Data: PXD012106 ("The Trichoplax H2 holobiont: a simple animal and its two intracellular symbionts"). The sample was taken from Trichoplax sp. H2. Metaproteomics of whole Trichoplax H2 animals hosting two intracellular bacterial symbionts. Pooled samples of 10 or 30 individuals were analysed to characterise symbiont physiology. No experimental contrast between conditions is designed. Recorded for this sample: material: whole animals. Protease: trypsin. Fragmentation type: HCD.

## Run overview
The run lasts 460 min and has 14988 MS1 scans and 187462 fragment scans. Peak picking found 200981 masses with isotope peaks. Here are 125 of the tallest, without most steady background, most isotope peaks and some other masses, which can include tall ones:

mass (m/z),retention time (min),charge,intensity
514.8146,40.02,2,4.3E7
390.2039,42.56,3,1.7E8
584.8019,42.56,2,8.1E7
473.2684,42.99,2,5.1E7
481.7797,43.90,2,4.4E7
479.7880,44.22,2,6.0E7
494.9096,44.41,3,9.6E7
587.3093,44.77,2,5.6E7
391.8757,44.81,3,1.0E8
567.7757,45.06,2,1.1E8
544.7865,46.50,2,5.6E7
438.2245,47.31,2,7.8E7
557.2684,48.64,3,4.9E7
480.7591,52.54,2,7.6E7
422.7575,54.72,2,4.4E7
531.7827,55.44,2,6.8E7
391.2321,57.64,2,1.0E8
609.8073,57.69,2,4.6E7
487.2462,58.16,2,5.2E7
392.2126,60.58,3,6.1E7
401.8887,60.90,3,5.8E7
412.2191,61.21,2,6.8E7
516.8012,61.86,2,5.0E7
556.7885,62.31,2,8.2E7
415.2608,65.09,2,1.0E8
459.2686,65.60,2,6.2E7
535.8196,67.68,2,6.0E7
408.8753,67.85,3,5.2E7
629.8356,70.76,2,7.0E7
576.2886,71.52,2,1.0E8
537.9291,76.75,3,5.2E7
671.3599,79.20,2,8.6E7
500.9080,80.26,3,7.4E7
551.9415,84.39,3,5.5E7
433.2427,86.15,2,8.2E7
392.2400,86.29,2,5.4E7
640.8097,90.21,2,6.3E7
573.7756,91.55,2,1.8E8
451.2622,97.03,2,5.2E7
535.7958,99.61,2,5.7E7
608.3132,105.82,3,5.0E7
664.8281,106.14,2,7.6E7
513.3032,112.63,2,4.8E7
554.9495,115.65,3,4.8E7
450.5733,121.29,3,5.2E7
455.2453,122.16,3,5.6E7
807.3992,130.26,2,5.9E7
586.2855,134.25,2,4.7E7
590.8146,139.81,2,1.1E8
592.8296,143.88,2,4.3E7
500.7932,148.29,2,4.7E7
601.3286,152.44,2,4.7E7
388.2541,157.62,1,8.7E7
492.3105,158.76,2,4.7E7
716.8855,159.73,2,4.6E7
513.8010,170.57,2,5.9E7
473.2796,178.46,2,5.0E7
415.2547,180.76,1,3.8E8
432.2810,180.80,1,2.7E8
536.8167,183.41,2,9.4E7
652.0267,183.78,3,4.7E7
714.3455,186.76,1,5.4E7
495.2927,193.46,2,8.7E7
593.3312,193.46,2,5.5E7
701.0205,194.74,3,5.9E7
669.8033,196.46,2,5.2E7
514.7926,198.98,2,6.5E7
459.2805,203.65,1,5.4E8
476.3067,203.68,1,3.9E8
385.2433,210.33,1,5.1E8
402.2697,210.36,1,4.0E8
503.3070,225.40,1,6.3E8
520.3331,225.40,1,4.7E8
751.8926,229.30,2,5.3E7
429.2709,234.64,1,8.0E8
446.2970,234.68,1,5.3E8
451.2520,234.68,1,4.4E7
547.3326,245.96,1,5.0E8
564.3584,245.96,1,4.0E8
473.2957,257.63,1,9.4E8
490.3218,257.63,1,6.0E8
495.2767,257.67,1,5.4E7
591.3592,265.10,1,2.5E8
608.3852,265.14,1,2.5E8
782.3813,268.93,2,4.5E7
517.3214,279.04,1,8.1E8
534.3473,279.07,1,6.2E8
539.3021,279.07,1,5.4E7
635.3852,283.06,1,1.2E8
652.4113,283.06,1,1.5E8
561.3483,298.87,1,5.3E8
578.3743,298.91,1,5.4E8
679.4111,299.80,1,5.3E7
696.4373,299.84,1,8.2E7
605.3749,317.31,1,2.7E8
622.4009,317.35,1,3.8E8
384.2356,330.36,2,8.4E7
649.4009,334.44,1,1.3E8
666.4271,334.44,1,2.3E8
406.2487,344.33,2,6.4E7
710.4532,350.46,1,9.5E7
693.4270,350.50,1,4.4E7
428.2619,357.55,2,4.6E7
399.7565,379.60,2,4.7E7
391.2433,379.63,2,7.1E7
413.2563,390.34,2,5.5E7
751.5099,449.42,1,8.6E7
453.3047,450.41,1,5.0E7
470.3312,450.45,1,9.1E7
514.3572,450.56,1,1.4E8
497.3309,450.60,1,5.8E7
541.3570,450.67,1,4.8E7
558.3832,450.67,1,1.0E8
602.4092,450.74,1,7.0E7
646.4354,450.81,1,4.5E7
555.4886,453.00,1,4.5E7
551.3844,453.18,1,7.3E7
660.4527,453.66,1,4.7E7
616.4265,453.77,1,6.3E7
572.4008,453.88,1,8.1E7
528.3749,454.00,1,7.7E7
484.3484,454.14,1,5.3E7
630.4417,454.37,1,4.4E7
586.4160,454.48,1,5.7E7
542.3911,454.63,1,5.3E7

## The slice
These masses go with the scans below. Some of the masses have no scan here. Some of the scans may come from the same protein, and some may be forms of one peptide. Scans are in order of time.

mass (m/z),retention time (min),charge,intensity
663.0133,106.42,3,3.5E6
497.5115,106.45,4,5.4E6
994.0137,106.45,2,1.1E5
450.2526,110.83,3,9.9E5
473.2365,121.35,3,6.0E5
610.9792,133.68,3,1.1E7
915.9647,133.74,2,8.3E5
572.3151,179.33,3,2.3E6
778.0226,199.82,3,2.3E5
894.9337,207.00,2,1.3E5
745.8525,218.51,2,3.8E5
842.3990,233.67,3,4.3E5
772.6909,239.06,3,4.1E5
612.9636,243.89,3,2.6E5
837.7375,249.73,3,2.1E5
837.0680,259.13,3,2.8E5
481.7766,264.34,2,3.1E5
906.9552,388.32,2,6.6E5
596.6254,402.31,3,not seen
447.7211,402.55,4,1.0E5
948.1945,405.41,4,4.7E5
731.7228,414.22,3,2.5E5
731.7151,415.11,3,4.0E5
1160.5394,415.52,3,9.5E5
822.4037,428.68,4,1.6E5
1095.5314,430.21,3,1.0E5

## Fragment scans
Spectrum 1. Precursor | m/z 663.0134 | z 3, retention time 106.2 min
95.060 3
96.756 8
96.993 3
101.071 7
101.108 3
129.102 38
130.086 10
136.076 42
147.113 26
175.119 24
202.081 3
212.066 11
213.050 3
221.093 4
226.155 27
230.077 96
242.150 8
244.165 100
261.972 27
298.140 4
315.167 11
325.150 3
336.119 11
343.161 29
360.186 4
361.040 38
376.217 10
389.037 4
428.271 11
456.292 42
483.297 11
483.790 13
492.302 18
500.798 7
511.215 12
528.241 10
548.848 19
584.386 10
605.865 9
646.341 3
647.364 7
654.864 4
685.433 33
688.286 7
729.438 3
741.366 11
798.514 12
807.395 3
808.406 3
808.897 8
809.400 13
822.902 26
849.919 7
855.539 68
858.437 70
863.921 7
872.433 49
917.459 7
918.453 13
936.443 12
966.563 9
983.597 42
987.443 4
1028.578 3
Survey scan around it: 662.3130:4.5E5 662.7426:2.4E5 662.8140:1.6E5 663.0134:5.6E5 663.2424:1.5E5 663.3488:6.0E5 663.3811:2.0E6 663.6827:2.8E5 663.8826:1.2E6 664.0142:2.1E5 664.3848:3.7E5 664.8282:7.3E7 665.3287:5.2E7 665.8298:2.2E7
Fragment ions: imm. K (101.11) | y1-H2O (129.10) | y1-NH3 (130.09) | imm. Y (136.08) | y1 (147.11) | y2-H2O (226.16) | y2 (244.17) | y9++ (500.80) | b6 (688.29) | b14++ (741.37) | b15++ (822.90) | b16-NH3++ (863.92) | b16++ (872.43) | b9 (987.44)
Putative peptide: RTEGEDVAEARPIGYVPK (0.90)
Protein: phosphoenolpyruvate carboxykinase (GTP) (TRIADDRAFT_49773, B3RIR2, Trichoplax adhaerens)

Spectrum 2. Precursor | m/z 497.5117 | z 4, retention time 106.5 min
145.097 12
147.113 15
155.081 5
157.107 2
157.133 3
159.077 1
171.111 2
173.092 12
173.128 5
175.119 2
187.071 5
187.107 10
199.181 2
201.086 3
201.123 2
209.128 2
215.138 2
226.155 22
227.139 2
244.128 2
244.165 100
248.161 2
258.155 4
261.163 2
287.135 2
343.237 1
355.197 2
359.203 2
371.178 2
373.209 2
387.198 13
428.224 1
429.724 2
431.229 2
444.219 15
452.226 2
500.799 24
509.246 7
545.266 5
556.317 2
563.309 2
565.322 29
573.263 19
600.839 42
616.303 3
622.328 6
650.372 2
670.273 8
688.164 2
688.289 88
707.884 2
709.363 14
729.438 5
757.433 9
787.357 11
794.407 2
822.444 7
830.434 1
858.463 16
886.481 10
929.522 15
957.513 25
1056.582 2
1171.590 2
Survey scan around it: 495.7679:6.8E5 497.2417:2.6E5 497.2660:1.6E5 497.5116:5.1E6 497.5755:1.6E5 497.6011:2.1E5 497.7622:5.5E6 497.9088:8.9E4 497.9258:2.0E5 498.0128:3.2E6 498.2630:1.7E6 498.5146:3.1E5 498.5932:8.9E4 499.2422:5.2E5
Same neutral mass as scan 1, in a different charge state and at about the same time. Shared peaks include that scan's b6, y1, y2 and y9++.
Fragment ions: y1 (147.11) | EG-CO internal (159.08) | VA internal (171.11) | AE-CO internal (173.09) | EG internal (187.07) | AE internal (201.09) | y2-H2O (226.16) | y2-NH3 (227.14) | y2 (244.17) | b2 (258.16) | b5++ (287.14) | y3 (343.24) | a3 (359.20) | b3 (387.20) | AEAR internal (428.22) | PIGY internal (431.23) | b4 (444.22) | y9++ (500.80) | a5 (545.27) | y10-H2O++ (556.32) | y10++ (565.32) | b5 (573.26) | y11++ (600.84) | y12++ (650.37) | b6-H2O (670.27) | b6 (688.29) | y13++ (707.88) | b7 (787.36)
Putative peptide: RTEGEDVAEARPIGYVPK (0.99)
Protein: phosphoenolpyruvate carboxykinase (GTP) (TRIADDRAFT_49773, B3RIR2, Trichoplax adhaerens)

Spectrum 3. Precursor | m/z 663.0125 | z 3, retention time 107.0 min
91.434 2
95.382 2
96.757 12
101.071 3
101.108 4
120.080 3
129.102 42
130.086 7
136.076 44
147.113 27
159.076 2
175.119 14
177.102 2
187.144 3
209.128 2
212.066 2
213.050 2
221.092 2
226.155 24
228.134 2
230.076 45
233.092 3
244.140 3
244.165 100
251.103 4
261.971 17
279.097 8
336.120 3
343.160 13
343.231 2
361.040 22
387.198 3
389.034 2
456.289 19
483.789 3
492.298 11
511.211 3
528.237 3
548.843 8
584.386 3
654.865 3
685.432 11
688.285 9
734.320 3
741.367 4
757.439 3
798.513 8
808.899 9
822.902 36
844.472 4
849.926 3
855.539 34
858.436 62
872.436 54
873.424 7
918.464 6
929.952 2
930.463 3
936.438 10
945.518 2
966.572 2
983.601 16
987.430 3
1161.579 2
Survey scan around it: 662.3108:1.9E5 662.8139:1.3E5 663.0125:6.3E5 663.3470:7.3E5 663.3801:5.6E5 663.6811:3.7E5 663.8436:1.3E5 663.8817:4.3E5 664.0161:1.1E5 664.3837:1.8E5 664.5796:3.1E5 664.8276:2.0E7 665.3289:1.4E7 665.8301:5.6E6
Same neutral mass as scan 2, at another charge. Shared peaks include that scan's b3, b6, y1, y2 and y3.
Fragment ions: imm. K (101.11) | y1-H2O (129.10) | y1-NH3 (130.09) | imm. Y (136.08) | y1 (147.11) | y2-H2O (226.16) | y2 (244.17) | y3 (343.23) | b3 (387.20) | b6 (688.29) | b14++ (741.37) | b15++ (822.90) | b16++ (872.44) | b9 (987.43)
Putative peptide: RTEGEDVAEARPIGYVPK (0.90)
Protein: phosphoenolpyruvate carboxykinase (GTP) (TRIADDRAFT_49773, B3RIR2, Trichoplax adhaerens)

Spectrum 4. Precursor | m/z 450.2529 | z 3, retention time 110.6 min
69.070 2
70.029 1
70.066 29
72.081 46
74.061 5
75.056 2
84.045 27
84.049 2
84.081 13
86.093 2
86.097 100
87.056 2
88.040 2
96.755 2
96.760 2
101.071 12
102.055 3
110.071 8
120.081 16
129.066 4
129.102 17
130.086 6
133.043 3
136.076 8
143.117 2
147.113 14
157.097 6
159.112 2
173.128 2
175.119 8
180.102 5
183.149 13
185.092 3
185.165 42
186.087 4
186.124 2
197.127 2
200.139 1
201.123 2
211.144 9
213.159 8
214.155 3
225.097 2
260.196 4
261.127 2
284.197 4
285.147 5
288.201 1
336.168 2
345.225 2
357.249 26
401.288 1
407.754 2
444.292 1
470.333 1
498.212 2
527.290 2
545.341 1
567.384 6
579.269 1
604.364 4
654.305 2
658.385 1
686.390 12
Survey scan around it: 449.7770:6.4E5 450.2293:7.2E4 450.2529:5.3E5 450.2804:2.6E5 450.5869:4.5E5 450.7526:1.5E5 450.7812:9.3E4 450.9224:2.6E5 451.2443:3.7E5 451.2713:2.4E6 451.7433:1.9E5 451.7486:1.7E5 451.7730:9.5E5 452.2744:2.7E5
Fragment ions: imm. P (70.07) | imm. V (72.08) | y1++ (74.06) | imm. Q-NH3 (84.05) | imm. K-NH3 (84.08) | imm. L/I (86.10) | imm. Q (101.07) | imm. H (110.07) | y1-H2O (129.10) | y1-NH3 (130.09) | a1 (133.04) | y1 (147.11) | VG internal (157.10) | PL-CO internal (183.15) | GQ internal (186.09) | PL internal (211.14) | HS internal (225.10) | y2 (260.20) | y5++ (284.20) | y3 (357.25) | y4 (470.33) | b4 (498.21) | y5 (567.38) | b5-H2O (579.27) | b6 (654.31)
Putative peptide: C[+57.0215]LHSVGQPLPLK (0.99)
Protein: phosphoenolpyruvate carboxykinase (GTP) (TRIADDRAFT_49773, B3RIR2, Trichoplax adhaerens)

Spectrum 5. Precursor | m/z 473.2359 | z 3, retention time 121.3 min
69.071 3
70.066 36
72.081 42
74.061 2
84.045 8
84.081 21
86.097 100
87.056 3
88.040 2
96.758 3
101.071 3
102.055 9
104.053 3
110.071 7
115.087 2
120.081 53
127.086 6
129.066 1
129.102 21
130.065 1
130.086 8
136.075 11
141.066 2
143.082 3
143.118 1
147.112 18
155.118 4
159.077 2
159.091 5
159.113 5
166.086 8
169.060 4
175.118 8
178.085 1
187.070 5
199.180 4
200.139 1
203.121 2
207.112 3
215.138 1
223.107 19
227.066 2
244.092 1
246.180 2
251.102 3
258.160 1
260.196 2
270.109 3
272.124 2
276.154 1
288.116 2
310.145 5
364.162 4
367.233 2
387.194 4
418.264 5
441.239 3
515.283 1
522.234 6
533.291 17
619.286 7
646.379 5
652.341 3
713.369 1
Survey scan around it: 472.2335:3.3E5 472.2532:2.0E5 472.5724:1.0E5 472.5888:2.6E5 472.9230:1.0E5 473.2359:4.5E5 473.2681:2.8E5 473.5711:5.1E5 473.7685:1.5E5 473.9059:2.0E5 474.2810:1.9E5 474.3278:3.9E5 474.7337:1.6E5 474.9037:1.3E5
Fragment ions: imm. P (70.07) | y1++ (74.06) | imm. K-NH3 (84.08) | imm. F (120.08) | y1-H2O (129.10) | y1-NH3 (130.09) | imm. Y (136.08) | y1 (147.11) | y6++ (310.15) | y3 (364.16) | y5 (522.23) | y6 (619.29) | b6 (652.34)
Putative peptide: KYFAAAFPSAC[+57.0215]GK (0.90)
Protein: phosphoenolpyruvate carboxykinase (GTP) (TRIADDRAFT_49773, B3RIR2, Trichoplax adhaerens)

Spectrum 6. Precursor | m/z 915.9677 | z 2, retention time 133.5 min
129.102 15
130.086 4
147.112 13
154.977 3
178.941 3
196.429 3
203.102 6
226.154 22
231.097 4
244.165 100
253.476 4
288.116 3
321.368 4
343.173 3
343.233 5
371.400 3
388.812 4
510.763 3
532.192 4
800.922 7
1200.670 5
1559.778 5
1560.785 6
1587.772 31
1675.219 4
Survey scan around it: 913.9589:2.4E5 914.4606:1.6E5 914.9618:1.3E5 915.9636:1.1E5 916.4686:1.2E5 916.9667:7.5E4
Compared with scan 3, this peptide measures about 156.09 Da lighter. Recurring here: scan 3's y1, y2 and y3. Shifted by that mass: that scan's b3 to 231.10 (b2 here), b6 to 532.19 (b5 here).
Fragment ions: y1-H2O (129.10) | y1-NH3 (130.09) | y1 (147.11) | a2 (203.10) | y2-H2O (226.15) | b2 (231.10) | y2 (244.17) | b3 (288.12) | y3 (343.23) | b5 (532.19) | y15++ (800.92) | y11 (1200.67) | b15 (1587.77)
Putative peptide: TEGEDVAEARPIGYVPK (0.90)
Protein: phosphoenolpyruvate carboxykinase (GTP) (TRIADDRAFT_49773, B3RIR2, Trichoplax adhaerens)

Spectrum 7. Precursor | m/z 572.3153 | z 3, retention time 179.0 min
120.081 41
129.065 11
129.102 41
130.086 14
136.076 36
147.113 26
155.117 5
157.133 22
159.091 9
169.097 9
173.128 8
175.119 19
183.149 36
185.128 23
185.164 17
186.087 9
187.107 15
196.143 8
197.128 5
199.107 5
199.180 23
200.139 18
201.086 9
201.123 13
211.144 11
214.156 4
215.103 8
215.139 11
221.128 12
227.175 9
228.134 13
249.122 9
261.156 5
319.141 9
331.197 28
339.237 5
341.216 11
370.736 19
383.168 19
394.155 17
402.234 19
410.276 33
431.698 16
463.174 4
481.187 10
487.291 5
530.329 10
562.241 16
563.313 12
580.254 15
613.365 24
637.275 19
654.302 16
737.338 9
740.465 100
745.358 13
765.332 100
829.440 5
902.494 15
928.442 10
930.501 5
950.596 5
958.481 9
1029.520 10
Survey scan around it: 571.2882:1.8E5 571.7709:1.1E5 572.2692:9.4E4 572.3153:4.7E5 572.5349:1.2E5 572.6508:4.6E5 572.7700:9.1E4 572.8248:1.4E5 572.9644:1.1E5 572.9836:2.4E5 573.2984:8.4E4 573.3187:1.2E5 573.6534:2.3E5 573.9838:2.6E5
Fragment ions: y1-H2O (129.10) | y1-NH3 (130.09) | y1 (147.11) | AP internal (169.10) | PL-CO internal (183.15) | GQ internal (186.09) | SV internal (187.11) | KA internal (200.14) | PL internal (211.14) | b6++ (319.14) | y3 (331.20) | PLK internal (339.24) | y7++ (370.74) | b7++ (383.17) | b3 (394.16) | y4 (402.23) | PLKA internal (410.28) | b8++ (431.70) | b4-H2O (463.17) | b4 (481.19) | y5 (530.33) | b5-H2O (562.24) | b5 (580.25) | b6 (637.28) | a7 (737.34) | y7 (740.47) | b7 (765.33) | y9 (950.60)
Putative peptide: C[+39.9949]LHSVGQPLPLKAPSK (0.70)
Protein: phosphoenolpyruvate carboxykinase (GTP) (TRIADDRAFT_49773, B3RIR2, Trichoplax adhaerens), if the peptide is right

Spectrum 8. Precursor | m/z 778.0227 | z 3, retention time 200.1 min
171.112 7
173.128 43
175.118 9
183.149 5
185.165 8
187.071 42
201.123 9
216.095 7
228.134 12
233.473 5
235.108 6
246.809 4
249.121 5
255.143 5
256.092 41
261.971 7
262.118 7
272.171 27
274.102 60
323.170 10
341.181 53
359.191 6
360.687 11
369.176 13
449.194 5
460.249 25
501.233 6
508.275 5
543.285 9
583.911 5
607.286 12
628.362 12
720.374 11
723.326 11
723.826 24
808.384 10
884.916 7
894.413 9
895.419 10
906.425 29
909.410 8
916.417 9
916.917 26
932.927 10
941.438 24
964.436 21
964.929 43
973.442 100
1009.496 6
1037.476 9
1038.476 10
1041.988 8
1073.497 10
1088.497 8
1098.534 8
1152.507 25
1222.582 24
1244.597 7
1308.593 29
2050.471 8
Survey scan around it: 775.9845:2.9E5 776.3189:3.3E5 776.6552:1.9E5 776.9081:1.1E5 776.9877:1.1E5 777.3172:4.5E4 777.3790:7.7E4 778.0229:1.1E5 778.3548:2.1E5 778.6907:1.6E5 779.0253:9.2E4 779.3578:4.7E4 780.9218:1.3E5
Fragment ions: GL internal (171.11) | SI-CO internal (173.13) | y1 (175.12) | b2 (187.07) | SI internal (201.12) | NT internal (216.10) | IN internal (228.13) | y2-NH3 (255.14) | b3-H2O (256.09) | y2 (272.17) | b3 (274.10) | y6++ (360.69) | b4-H2O (369.18) | y4 (460.25) | b5 (501.23) | y5-CH4SO (543.29) | y5 (607.29) | y6 (720.37) | y13++ (723.33) | y15++ (808.38) | y8 (906.43) | y17++ (916.42) | y18-CH4SO++ (941.44) | y18-H2O++ (964.44) | y18-NH3++ (964.93) | y18++ (973.44) | y9 (1037.48) | y9 iso1 (1038.48) | y20++ (1073.50) | y10-CH4SO (1088.50) | y10 (1152.51) | y12-CH4SO (1244.60) | y12 (1308.59)
Putative peptide: ADSINTDGLHGVDMGELM[+15.9949]STPR (0.99)
Protein: phosphoenolpyruvate carboxykinase (GTP) (TRIADDRAFT_49773, B3RIR2, Trichoplax adhaerens)

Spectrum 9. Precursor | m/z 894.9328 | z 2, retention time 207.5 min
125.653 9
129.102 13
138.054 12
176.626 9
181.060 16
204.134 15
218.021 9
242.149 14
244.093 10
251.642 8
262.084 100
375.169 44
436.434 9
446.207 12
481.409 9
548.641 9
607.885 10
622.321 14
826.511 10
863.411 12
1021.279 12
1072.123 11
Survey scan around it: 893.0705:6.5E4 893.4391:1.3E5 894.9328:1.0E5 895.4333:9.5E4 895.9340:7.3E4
Fragment ions: y1-H2O (129.10) | y2 (204.13) | b2 (262.08) | b3 (375.17) | b4 (446.21)
Putative peptide: NM[+15.9949]IASFGSGYGGNSLLGK (0.60)
Protein: phosphoenolpyruvate carboxykinase (GTP) (TRIADDRAFT_49773, B3RIR2, Trichoplax adhaerens), if the peptide is right

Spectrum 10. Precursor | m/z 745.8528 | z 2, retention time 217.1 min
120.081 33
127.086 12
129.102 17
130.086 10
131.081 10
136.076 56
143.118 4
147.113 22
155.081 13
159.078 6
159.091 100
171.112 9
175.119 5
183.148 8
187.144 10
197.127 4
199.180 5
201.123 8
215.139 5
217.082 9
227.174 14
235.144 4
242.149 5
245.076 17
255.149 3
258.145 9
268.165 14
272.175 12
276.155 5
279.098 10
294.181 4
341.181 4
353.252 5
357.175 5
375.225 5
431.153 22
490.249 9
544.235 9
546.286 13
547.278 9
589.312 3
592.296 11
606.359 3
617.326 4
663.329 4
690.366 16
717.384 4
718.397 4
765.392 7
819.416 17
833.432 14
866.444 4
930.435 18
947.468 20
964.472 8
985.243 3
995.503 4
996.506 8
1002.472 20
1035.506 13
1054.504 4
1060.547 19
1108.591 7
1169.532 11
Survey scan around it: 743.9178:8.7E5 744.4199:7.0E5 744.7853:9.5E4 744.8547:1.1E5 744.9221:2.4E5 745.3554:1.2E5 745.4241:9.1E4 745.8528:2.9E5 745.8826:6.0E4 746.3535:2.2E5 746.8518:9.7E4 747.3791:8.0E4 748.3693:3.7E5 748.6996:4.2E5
Fragment ions: y1-H2O (129.10) | y1-NH3 (130.09) | y1 (147.11) | imm. W (159.09) | TV internal (201.12) | a2 (217.08) | LQ internal (242.15) | b2 (245.08) | y2-H2O (258.15) | y2 (276.16) | y3 (375.23) | b3 (431.15) | y4 (490.25) | b4 (544.24) | y5 (589.31) | y6 (690.37) | y7 (819.42) | y8-NH3 (930.44) | y8 (947.47) | y9 (1060.55)
Putative peptide: DEWLQETVDVEK (0.99)
Protein: phosphoenolpyruvate carboxykinase (GTP) (TRIADDRAFT_49773, B3RIR2, Trichoplax adhaerens)

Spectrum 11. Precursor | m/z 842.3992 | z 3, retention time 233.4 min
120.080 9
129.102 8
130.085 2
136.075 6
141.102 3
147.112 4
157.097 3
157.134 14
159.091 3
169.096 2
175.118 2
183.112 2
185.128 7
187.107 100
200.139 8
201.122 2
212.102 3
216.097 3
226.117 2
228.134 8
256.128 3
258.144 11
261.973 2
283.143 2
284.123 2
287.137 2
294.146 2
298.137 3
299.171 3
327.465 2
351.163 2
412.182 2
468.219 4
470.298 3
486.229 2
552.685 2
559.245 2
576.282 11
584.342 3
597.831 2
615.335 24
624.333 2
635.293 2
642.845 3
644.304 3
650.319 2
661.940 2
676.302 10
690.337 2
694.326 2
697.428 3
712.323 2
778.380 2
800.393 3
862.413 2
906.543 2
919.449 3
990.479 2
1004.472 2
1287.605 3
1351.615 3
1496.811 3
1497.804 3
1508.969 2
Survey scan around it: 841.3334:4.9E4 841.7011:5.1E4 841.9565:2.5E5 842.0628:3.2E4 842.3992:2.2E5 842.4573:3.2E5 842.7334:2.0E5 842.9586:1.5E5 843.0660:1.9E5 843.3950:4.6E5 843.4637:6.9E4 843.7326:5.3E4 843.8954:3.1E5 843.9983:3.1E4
Fragment ions: imm. F (120.08) | y1-H2O (129.10) | y1-NH3 (130.09) | y1 (147.11) | a2 (157.13) | b2 (185.13) | APG internal (226.12) | GVA internal (228.13) | PGT internal (256.13) | PNA internal (283.14) | ATN internal (287.14) | y2 (294.15) | PEA internal (298.14) | b3 (299.17) | NPEA internal (412.18) | y5-NH3 (559.25) | y5 (576.28) | y13-CH4SO++ (644.30) | y13++ (676.30) | y6 (690.34) | b8 (800.39) | y8 (862.41) | b10 (1004.47) | y13-CH4SO (1287.61) | y13 (1351.62)
Putative peptide: AINPEAGFFGVAPGTSM[+15.9949]ATNPNAM[+15.9949]K (0.90)
Protein: phosphoenolpyruvate carboxykinase (GTP) (TRIADDRAFT_49773, B3RIR2, Trichoplax adhaerens)

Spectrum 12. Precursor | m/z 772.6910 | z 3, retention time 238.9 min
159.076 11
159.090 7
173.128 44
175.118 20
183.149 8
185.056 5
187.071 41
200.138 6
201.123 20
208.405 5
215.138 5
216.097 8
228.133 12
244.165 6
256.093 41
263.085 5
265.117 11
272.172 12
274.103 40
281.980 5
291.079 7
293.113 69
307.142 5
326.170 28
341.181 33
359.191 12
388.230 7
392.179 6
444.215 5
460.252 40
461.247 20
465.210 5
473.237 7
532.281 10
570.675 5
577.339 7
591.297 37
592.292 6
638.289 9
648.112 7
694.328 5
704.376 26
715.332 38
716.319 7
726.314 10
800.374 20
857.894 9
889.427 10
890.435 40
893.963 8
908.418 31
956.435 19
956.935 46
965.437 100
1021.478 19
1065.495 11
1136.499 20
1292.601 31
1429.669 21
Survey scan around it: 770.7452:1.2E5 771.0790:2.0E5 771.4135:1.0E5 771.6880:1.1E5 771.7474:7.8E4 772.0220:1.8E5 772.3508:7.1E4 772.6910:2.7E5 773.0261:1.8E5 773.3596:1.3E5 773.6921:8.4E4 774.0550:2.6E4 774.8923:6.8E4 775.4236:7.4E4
Relative to scan 8, the neutral mass is about 16.00 Da lighter. The peaks in common include that scan's b2, b3, y1, y2 and y4. Moved by the same mass: that scan's y5 to 591.30, y6 to 704.38, y8 to 890.44, y9 to 1021.48, y10 to 1136.50.
Fragment ions: a2 (159.08) | SI-CO internal (173.13) | y1 (175.12) | b2 (187.07) | IN-CO internal (200.14) | SI internal (201.12) | NT internal (216.10) | IN internal (228.13) | b3-H2O (256.09) | y2 (272.17) | b3 (274.10) | y4 (460.25) | y5 (591.30) | y12-NH3++ (638.29) | y6 (704.38) | y13++ (715.33) | y15++ (800.37) | y16++ (857.89) | y8 (890.44) | y17++ (908.42) | y18-H2O++ (956.44) | y18-NH3++ (956.94) | y18++ (965.44) | y9 (1021.48) | y20++ (1065.50) | y10 (1136.50) | y12 (1292.60) | y13 (1429.67)
Putative peptide: ADSINTDGLHGVDMGELMSTPR (0.99)
Protein: phosphoenolpyruvate carboxykinase (GTP) (TRIADDRAFT_49773, B3RIR2, Trichoplax adhaerens)

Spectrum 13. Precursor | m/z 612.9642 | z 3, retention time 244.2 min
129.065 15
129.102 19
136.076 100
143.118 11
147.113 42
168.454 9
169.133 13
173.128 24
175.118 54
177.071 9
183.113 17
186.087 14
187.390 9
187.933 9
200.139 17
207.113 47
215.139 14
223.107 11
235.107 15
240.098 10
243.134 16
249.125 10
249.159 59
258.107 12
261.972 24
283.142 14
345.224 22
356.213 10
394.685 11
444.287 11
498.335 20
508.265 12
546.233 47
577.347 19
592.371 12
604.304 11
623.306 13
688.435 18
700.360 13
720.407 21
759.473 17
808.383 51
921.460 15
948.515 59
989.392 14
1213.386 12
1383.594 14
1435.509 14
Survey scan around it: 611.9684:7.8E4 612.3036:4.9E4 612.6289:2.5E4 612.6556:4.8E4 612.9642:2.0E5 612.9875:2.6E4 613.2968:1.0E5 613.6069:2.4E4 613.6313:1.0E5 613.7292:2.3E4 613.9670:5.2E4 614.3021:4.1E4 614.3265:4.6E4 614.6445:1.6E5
Fragment ions: y1-H2O (129.10) | y1 (147.11) | a2 (177.07) | b5 (546.23) | y5 (623.31) | y7 (808.38) | y8 (921.46)
Putative peptide: M[+15.9949]GQNVLEQLGQDDFVK (0.90)
Protein: phosphoenolpyruvate carboxykinase (GTP) (TRIADDRAFT_49773, B3RIR2, Trichoplax adhaerens)

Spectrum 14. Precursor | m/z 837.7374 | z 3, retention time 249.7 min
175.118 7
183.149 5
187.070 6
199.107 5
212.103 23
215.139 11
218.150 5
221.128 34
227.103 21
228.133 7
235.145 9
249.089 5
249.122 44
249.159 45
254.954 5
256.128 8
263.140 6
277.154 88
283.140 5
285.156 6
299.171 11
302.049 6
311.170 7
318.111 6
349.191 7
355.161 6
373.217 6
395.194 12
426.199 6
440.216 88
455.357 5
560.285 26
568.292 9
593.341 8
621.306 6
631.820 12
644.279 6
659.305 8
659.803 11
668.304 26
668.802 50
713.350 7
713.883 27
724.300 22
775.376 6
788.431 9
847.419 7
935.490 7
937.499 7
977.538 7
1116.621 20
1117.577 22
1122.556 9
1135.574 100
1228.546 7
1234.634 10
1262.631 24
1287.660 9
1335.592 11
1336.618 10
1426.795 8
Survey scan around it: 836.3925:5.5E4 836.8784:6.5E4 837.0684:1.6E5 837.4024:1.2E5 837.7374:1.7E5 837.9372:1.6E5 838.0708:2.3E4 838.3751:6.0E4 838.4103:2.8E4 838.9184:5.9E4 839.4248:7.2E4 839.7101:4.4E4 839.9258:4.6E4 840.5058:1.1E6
Fragment ions: b3 (299.17) | y3 (349.19) | y5 (560.29) | y13-H2O++ (659.31) | y13-H2O++ iso1 (659.80) | y13++ (668.30) | y13++ iso1 (668.80) | y7 (775.38) | y13 (1335.59)
Putative peptide: AINPEAGFFGVAPGTSM[+15.9949]ATNPNAMK via the M+2 peak (0.60)
Protein: phosphoenolpyruvate carboxykinase (GTP) (TRIADDRAFT_49773, B3RIR2, Trichoplax adhaerens), if the peptide is right

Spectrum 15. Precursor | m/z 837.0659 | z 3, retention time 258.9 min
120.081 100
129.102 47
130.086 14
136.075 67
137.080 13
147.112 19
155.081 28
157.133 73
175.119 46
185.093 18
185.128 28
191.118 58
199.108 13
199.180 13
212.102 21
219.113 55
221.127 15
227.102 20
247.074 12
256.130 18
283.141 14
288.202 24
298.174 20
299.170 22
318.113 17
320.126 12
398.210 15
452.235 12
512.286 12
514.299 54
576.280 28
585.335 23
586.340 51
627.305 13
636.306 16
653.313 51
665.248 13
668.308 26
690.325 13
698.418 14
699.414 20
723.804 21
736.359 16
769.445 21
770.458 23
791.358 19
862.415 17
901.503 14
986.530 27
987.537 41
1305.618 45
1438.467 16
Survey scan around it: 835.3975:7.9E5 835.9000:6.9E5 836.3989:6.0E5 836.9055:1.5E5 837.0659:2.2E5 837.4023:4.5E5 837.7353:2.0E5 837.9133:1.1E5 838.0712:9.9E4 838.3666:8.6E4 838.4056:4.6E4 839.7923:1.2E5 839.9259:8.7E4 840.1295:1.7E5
Compared with scan 11, this peptide measures about 16.00 Da lighter. Recurring here: that scan's b2, b3, y1, y5, y6 and y8. Moved by the same mass, divided by the ion's charge: scan 11's y13++ to 668.31.
Fragment ions: imm. F (120.08) | y1-H2O (129.10) | y1-NH3 (130.09) | y1 (147.11) | a2 (157.13) | b2 (185.13) | PGT internal (256.13) | PNA internal (283.14) | b3 (299.17) | TSM internal (320.13) | y5 (576.28) | b7-NH3 (636.31) | b7 (653.31) | y13++ (668.31) | y6 (690.33) | y7 (791.36) | y8 (862.42)
Putative peptide: AINPEAGFFGVAPGTSMATNPNAM[+15.9949]K (0.90)
Protein: phosphoenolpyruvate carboxykinase (GTP) (TRIADDRAFT_49773, B3RIR2, Trichoplax adhaerens)

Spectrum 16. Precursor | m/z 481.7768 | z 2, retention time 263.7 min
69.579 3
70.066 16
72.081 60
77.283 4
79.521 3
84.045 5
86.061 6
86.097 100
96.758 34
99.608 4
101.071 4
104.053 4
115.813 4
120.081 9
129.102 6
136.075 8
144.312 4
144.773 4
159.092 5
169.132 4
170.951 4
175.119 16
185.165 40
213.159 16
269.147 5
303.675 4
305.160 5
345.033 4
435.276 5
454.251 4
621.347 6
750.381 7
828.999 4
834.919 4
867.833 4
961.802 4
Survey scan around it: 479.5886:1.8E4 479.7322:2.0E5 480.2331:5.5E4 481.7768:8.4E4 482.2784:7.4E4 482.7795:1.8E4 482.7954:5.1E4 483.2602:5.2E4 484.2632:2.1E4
Fragment ions: imm. V (72.08) | imm. E-H2O (84.05) | imm. L/I (86.10) | imm. F (120.08) | imm. W (159.09) | y1 (175.12) | a2 (185.17) | b2 (213.16) | y2-NH3 (305.16) | y3 (435.28) | y4 (621.35) | y5 (750.38)
Putative peptide: VLEWIFR (0.95)
Protein: phosphoenolpyruvate carboxykinase (GTP) (TRIADDRAFT_49773, B3RIR2, Trichoplax adhaerens)

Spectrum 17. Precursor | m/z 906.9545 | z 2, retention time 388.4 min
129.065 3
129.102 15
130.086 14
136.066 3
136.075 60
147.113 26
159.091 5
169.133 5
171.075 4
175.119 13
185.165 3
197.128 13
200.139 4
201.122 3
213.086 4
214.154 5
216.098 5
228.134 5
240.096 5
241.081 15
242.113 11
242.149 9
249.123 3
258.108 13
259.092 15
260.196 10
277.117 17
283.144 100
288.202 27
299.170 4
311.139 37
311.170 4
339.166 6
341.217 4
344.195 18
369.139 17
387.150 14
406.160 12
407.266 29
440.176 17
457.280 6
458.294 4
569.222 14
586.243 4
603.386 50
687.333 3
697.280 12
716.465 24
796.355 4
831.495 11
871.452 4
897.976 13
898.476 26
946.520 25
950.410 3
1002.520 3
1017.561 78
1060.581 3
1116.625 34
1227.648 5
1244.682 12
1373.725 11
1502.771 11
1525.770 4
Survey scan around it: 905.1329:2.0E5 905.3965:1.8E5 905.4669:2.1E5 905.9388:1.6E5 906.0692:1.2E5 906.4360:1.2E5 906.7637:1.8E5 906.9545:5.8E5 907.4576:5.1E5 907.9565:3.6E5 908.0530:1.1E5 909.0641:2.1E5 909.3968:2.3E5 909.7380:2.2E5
Fragment ions: y1-H2O (129.10) | y1-NH3 (130.09) | imm. Y (136.08) | y1 (147.11) | PV-CO internal (169.13) | PV internal (197.13) | QV-CO internal (200.14) | QV internal (228.13) | EQ-H2O internal (240.10) | EE-H2O internal (241.08) | FE-CO internal (249.12) | EQ internal (258.11) | EE internal (259.09) | y2 (260.20) | FE internal (277.12) | a2 (283.14) | QVA internal (299.17) | b2 (311.14) | PVF internal (344.20) | EEQ-H2O internal (369.14) | EEQ internal (387.15) | FEE internal (406.16) | y3 (407.27) | b3 (440.18) | LPVF internal (457.28) | b4 (569.22) | y5 (603.39) | b5 (697.28) | y6 (716.47) | b6 (796.36) | y7 (831.50) | y8 (946.52) | y9 (1017.56) | y10 (1116.63) | y11-NH3 (1227.65) | y11 (1244.68) | y12 (1373.73) | y13 (1502.77)
Putative peptide: YFEEQVADDLPVFIK (0.99)
Protein: phosphoenolpyruvate carboxykinase (GTP) (TRIADDRAFT_49773, B3RIR2, Trichoplax adhaerens)

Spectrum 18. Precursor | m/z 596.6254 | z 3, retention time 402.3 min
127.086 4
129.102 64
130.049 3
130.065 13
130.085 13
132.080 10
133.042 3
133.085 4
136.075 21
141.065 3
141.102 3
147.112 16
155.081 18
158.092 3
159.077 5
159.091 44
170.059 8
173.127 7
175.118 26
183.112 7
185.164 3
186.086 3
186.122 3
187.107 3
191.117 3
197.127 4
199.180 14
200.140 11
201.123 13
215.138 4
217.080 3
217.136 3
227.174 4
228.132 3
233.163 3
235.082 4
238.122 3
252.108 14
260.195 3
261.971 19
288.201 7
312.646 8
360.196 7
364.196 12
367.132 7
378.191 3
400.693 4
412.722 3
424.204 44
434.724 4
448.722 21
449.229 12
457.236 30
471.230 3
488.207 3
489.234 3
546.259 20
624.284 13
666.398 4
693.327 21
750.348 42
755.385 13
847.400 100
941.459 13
Fragment ions: PG-CO internal (127.09) | PG internal (155.08) | y1-NH3 (158.09) | imm. W (159.09) | y1 (175.12) | NA internal (186.09) | b2-NH3 (235.08) | b2 (252.11) | b5-H2O++ (312.65) | y3 (360.20) | b3 (367.13) | b6++ (378.19) | y8++ (424.20) | b7++ (471.23) | PGFGE internal (488.21) | y4 (489.23) | y5 (546.26) | b5-H2O (624.28) | y6 (693.33) | y7 (750.35) | b6 (755.39) | y8 (847.40) | b7 (941.46)
Putative peptide: HNDKFLWPGFGENAR (0.99)
Protein: phosphoenolpyruvate carboxykinase (GTP) (TRIADDRAFT_49773, B3RIR2, Trichoplax adhaerens)

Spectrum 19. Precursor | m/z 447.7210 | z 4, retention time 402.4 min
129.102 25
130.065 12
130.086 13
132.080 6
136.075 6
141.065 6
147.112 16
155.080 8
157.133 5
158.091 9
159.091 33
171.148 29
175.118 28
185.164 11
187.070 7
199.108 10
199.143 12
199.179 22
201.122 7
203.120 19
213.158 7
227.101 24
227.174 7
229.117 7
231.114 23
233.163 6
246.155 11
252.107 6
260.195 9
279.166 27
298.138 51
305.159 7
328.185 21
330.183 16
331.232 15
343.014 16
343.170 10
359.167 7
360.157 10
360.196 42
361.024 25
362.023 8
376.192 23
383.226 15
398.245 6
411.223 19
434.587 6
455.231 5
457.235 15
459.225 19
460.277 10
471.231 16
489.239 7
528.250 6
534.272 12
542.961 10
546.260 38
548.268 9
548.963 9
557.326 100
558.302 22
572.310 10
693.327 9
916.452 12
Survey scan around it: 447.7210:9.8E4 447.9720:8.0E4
Same neutral mass as scan 18, in a different charge state and at about the same time. Shared peaks include scan 18's b2, b7++, y1, y3, y4, y5 and y6.
Fragment ions: y1-NH3 (158.09) | imm. W (159.09) | y1 (175.12) | y2 (246.16) | b2 (252.11) | y3-NH3 (343.17) | PGFG internal (359.17) | y3 (360.20) | b7++ (471.23) | y4 (489.24) | y5-H2O (528.25) | y5 (546.26) | b9++ (548.27) | y6 (693.33)
Putative peptide: HNDKFLWPGFGENAR (0.99)
Protein: phosphoenolpyruvate carboxykinase (GTP) (TRIADDRAFT_49773, B3RIR2, Trichoplax adhaerens)

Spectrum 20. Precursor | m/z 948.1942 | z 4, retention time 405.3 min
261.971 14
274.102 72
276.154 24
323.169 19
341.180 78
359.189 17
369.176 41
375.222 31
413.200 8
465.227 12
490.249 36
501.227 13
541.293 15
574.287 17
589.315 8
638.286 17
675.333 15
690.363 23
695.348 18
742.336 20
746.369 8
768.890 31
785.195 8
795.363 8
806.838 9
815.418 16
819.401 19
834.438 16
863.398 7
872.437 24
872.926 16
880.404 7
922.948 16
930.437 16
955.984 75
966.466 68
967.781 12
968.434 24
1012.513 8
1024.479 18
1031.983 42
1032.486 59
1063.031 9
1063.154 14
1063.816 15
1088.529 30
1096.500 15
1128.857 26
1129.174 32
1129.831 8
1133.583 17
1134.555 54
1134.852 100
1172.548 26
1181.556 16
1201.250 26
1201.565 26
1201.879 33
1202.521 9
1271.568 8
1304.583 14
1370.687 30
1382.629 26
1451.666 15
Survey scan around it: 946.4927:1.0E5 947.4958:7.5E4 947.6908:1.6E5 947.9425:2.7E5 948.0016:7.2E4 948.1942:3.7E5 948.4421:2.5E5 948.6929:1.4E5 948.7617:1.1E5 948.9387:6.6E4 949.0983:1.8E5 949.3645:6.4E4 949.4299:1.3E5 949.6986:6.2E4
Fragment ions: b3 (274.10) | y2 (276.15) | b4-H2O (369.18) | y3 (375.22) | y8-H2O++ (465.23) | y4 (490.25) | b5 (501.23) | y5 (589.32) | y6 (690.36) | b15++ (742.34) | b16++ (806.84) | y7 (819.40) | b17++ (863.40) | y14++ (872.44) | y15++ (922.95) | y8-NH3 (930.44) | y16++ (966.47) | y25+++ (967.78) | b10 (1024.48) | y17++ (1031.98) | y17++ iso1 (1032.49) | y18++ (1088.53) | y29+++ (1096.50) | y20-H2O++ (1172.55) | y20++ (1181.56) | b24++ (1271.57) | y22++ (1304.58) | y24++ (1382.63)
Putative peptide: ADSINTDGLHGVDMGELMSTPRDEWLQETVDVEK via the M+2 peak (0.99)
Protein: phosphoenolpyruvate carboxykinase (GTP) (TRIADDRAFT_49773, B3RIR2, Trichoplax adhaerens)

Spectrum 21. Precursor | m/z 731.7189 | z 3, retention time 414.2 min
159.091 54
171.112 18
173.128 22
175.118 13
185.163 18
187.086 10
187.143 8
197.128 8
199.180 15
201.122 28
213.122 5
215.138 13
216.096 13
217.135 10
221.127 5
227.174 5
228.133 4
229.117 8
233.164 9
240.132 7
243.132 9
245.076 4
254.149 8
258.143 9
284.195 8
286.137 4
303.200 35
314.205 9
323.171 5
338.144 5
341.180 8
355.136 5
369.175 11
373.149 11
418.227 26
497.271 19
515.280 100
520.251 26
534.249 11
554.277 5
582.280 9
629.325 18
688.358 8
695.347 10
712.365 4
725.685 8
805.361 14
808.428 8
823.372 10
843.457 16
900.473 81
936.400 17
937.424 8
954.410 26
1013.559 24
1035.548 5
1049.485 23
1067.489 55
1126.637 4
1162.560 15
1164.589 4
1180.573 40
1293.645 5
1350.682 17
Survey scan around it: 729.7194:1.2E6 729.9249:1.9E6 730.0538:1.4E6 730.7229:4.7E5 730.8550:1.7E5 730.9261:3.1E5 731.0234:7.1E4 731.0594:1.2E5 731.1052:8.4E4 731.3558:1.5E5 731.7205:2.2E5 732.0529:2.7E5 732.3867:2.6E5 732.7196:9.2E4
Fragment ions: imm. W (159.09) | LG internal (171.11) | IT-CO internal (187.14) | IT-H2O internal (197.13) | LI-CO internal (199.18) | IT internal (215.14) | TN internal (216.10) | LI internal (227.17) | y5++ (258.14) | ILG internal (284.20) | y3 (303.20) | AEH internal (338.14) | b3-H2O (355.14) | PN[+0.9840]GV internal (369.18) | b3 (373.15) | y4 (418.23) | y5 (515.28) | b9++ (534.25) | y6 (629.33) | y7-H2O (712.37) | b7-H2O (805.36) | b7 (823.37) | y8 (843.46) | y9 (900.47) | b8-H2O (936.40) | b8 (954.41) | y10 (1013.56) | b9-H2O (1049.49) | b9 (1067.49) | y11 (1126.64) | b10-H2O (1162.56) | b10 (1180.57) | b11 (1293.65) | b12 (1350.68)
Putative peptide: EGWLAEHMLILGITNPN[+0.9840]GVK (0.99)
Protein: phosphoenolpyruvate carboxykinase (GTP) (TRIADDRAFT_49773, B3RIR2, Trichoplax adhaerens)

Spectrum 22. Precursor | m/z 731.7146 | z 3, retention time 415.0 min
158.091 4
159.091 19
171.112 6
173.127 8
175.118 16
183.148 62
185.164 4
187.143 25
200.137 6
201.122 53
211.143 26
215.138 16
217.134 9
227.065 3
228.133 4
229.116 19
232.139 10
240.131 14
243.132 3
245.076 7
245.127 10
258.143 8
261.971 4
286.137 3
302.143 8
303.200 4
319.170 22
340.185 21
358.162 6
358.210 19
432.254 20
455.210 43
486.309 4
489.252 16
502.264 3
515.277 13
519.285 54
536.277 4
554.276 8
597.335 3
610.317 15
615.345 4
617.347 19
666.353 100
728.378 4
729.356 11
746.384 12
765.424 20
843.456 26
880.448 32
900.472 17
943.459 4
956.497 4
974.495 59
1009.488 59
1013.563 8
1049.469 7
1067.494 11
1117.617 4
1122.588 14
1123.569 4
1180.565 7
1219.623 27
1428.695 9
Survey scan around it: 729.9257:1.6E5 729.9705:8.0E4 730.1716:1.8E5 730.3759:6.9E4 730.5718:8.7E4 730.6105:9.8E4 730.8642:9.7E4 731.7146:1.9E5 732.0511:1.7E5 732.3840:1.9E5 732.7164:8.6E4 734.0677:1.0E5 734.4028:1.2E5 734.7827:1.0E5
Fragment ions: no ion series assigned
Putative peptide: unassigned

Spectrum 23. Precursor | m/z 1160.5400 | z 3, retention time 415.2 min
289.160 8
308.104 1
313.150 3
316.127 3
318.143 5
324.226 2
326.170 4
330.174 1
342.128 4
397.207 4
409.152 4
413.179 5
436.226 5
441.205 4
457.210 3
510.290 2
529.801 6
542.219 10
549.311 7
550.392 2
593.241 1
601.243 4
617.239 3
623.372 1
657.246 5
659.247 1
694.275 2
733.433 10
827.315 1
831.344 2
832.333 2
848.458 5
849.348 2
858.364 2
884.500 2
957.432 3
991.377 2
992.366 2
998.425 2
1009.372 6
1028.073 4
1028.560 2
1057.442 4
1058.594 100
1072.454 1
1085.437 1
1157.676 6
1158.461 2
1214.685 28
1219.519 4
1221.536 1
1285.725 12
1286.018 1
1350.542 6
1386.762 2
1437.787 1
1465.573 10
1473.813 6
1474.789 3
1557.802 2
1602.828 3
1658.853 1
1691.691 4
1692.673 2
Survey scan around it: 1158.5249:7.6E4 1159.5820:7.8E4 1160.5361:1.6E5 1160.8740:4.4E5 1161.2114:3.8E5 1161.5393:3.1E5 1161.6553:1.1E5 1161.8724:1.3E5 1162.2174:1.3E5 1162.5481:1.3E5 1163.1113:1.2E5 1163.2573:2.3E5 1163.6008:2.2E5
Fragment ions: y3 (289.16) | b2 (308.10) | PSQ internal (313.15) | EW internal (316.13) | PID internal (326.17) | DPE internal (342.13) | PIDA internal (397.21) | b3 (409.15) | PEW internal (413.18) | y4 (436.23) | PSQQ internal (441.21) | PIMD internal (457.21) | PIDAI internal (510.29) | y10++ (529.80) | PEWE internal (542.22) | y5 (549.31) | b5 (593.24) | PIDAIL internal (623.37) | y7 (733.43) | b7-H2O (831.34) | b7-NH3 (832.33) | y8 (848.46) | b7 (849.35) | b8-H2O (991.38) | b8-NH3 (992.37) | b8 (1009.37) | y10 (1058.59) | y11 (1157.68) | y12 (1214.69) | b10 (1219.52) | y13 (1285.73) | b11 (1350.54) | y14 (1386.76) | b12 (1465.57) | y15 (1473.81) | y16 (1602.83) | b14 (1691.69)
Putative peptide: FC[+57.0215]TPSQQC[+57.0215]PIMDPEWESTAGVPIDAILFGGR (0.99)
Protein: phosphoenolpyruvate carboxykinase (GTP) (TRIADDRAFT_49773, B3RIR2, Trichoplax adhaerens)

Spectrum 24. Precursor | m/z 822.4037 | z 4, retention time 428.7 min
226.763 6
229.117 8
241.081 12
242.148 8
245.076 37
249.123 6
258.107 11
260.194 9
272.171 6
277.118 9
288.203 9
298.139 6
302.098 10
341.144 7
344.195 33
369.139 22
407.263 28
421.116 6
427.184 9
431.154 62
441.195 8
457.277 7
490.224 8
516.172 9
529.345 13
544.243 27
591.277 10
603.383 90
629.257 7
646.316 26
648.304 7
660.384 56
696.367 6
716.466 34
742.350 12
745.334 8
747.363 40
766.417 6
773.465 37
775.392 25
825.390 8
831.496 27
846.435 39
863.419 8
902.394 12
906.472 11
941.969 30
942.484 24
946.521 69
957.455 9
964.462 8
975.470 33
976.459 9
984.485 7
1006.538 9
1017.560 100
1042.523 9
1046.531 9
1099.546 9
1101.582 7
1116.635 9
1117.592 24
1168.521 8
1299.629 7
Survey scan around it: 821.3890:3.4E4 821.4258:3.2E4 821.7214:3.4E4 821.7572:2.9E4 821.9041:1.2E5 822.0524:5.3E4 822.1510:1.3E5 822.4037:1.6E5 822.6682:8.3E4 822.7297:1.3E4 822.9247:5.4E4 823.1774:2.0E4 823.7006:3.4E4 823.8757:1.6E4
Fragment ions: VE internal (229.12) | LQ internal (242.15) | b2 (245.08) | FE-CO internal (249.12) | QE internal (258.11) | y2 (260.19) | FE internal (277.12) | ADD internal (302.10) | PVF internal (344.20) | y3 (407.26) | b3 (431.15) | DDLP internal (441.20) | LPVF internal (457.28) | b4 (544.24) | y5 (603.38) | y6 (716.47) | y7 (831.50) | b7 (902.39) | y8 (946.52) | y9 (1017.56) | y10 (1116.64)
Putative peptide: DEWLQETVDVEKYFEEQVADDLPVFIK via the M+2 peak (0.90)
Protein: phosphoenolpyruvate carboxykinase (GTP) (TRIADDRAFT_49773, B3RIR2, Trichoplax adhaerens)

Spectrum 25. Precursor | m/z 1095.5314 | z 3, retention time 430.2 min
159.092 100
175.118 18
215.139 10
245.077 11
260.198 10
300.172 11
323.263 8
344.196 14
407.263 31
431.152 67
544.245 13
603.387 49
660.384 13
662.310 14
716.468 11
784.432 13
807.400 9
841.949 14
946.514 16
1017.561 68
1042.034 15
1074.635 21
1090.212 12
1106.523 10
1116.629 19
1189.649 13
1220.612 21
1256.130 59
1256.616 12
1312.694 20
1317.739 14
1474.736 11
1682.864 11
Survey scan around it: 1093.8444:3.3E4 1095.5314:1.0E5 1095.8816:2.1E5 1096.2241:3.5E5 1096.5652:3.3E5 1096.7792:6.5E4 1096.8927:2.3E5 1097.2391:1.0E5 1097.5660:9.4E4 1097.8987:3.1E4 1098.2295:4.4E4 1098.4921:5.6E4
Against scan 17, the neutral mass is about 1471.68 Da heavier. Recurring here: scan 17's y2, y3, y5, y6, y8, y9 and y10.
Fragment ions: imm. W (159.09) | b2 (245.08) | y2 (260.20) | WL internal (300.17) | PVF internal (344.20) | y3 (407.26) | b3 (431.15) | b4 (544.25) | y5 (603.39) | y6 (716.47) | y8 (946.51) | y9 (1017.56) | y10 (1116.63)
Putative peptide: DEWLQETVDVEKYFEEQVADDLPVFIK (0.90)
Protein: phosphoenolpyruvate carboxykinase (GTP) (TRIADDRAFT_49773, B3RIR2, Trichoplax adhaerens)

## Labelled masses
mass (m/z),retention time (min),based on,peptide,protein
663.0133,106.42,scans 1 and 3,RTEGEDVAEARPIGYVPK,phosphoenolpyruvate carboxykinase (GTP) (B3RIR2)
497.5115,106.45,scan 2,RTEGEDVAEARPIGYVPK,phosphoenolpyruvate carboxykinase (GTP) (B3RIR2)
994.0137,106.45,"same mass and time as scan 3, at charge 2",RTEGEDVAEARPIGYVPK,phosphoenolpyruvate carboxykinase (GTP) (B3RIR2)
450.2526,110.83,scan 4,C[+57.0215]LHSVGQPLPLK,phosphoenolpyruvate carboxykinase (GTP) (B3RIR2)
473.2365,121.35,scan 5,KYFAAAFPSAC[+57.0215]GK,phosphoenolpyruvate carboxykinase (GTP) (B3RIR2)
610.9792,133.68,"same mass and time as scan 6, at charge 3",TEGEDVAEARPIGYVPK,phosphoenolpyruvate carboxykinase (GTP) (B3RIR2)
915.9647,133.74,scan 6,TEGEDVAEARPIGYVPK,phosphoenolpyruvate carboxykinase (GTP) (B3RIR2)
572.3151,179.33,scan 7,C[+39.9949]LHSVGQPLPLKAPSK (uncertain),"phosphoenolpyruvate carboxykinase (GTP) (B3RIR2), if the peptide is right"
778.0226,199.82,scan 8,ADSINTDGLHGVDMGELM[+15.9949]STPR,phosphoenolpyruvate carboxykinase (GTP) (B3RIR2)
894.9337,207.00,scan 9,NM[+15.9949]IASFGSGYGGNSLLGK (uncertain),"phosphoenolpyruvate carboxykinase (GTP) (B3RIR2), if the peptide is right"
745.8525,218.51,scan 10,DEWLQETVDVEK,phosphoenolpyruvate carboxykinase (GTP) (B3RIR2)
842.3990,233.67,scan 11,AINPEAGFFGVAPGTSM[+15.9949]ATNPNAM[+15.9949]K,phosphoenolpyruvate carboxykinase (GTP) (B3RIR2)
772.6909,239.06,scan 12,ADSINTDGLHGVDMGELMSTPR,phosphoenolpyruvate carboxykinase (GTP) (B3RIR2)
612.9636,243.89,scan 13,M[+15.9949]GQNVLEQLGQDDFVK,phosphoenolpyruvate carboxykinase (GTP) (B3RIR2)
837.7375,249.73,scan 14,AINPEAGFFGVAPGTSM[+15.9949]ATNPNAMK via the M+2 peak (uncertain),"phosphoenolpyruvate carboxykinase (GTP) (B3RIR2), if the peptide is right"
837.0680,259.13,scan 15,AINPEAGFFGVAPGTSMATNPNAM[+15.9949]K,phosphoenolpyruvate carboxykinase (GTP) (B3RIR2)
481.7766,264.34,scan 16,VLEWIFR,phosphoenolpyruvate carboxykinase (GTP) (B3RIR2)
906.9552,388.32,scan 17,YFEEQVADDLPVFIK,phosphoenolpyruvate carboxykinase (GTP) (B3RIR2)
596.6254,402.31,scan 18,HNDKFLWPGFGENAR,phosphoenolpyruvate carboxykinase (GTP) (B3RIR2)
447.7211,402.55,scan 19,HNDKFLWPGFGENAR,phosphoenolpyruvate carboxykinase (GTP) (B3RIR2)
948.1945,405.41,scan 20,ADSINTDGLHGVDMGELMSTPRDEWLQETVDVEK via the M+2 peak,phosphoenolpyruvate carboxykinase (GTP) (B3RIR2)
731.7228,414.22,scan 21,EGWLAEHMLILGITNPN[+0.9840]GVK,phosphoenolpyruvate carboxykinase (GTP) (B3RIR2)
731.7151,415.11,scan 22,unknown,-
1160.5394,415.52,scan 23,FC[+57.0215]TPSQQC[+57.0215]PIMDPEWESTAGVPIDAILFGGR,phosphoenolpyruvate carboxykinase (GTP) (B3RIR2)
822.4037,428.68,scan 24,DEWLQETVDVEKYFEEQVADDLPVFIK via the M+2 peak,phosphoenolpyruvate carboxykinase (GTP) (B3RIR2)
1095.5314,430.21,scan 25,DEWLQETVDVEKYFEEQVADDLPVFIK,phosphoenolpyruvate carboxykinase (GTP) (B3RIR2)

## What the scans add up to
- Scans 1, 2, 3, 4, 5, 6, 8, 10, 11, 12, 13, 15, 16, 17, 18, 19, 20, 21, 23, 24 and 25: 15 peptides of phosphoenolpyruvate carboxykinase (GTP) (TRIADDRAFT_49773, B3RIR2, Trichoplax adhaerens). These scans cover residues 163-190, 245-277, 312-336, 393-423 and 507-595 of its 606 residues. Scans 7, 9 and 14 may belong here too.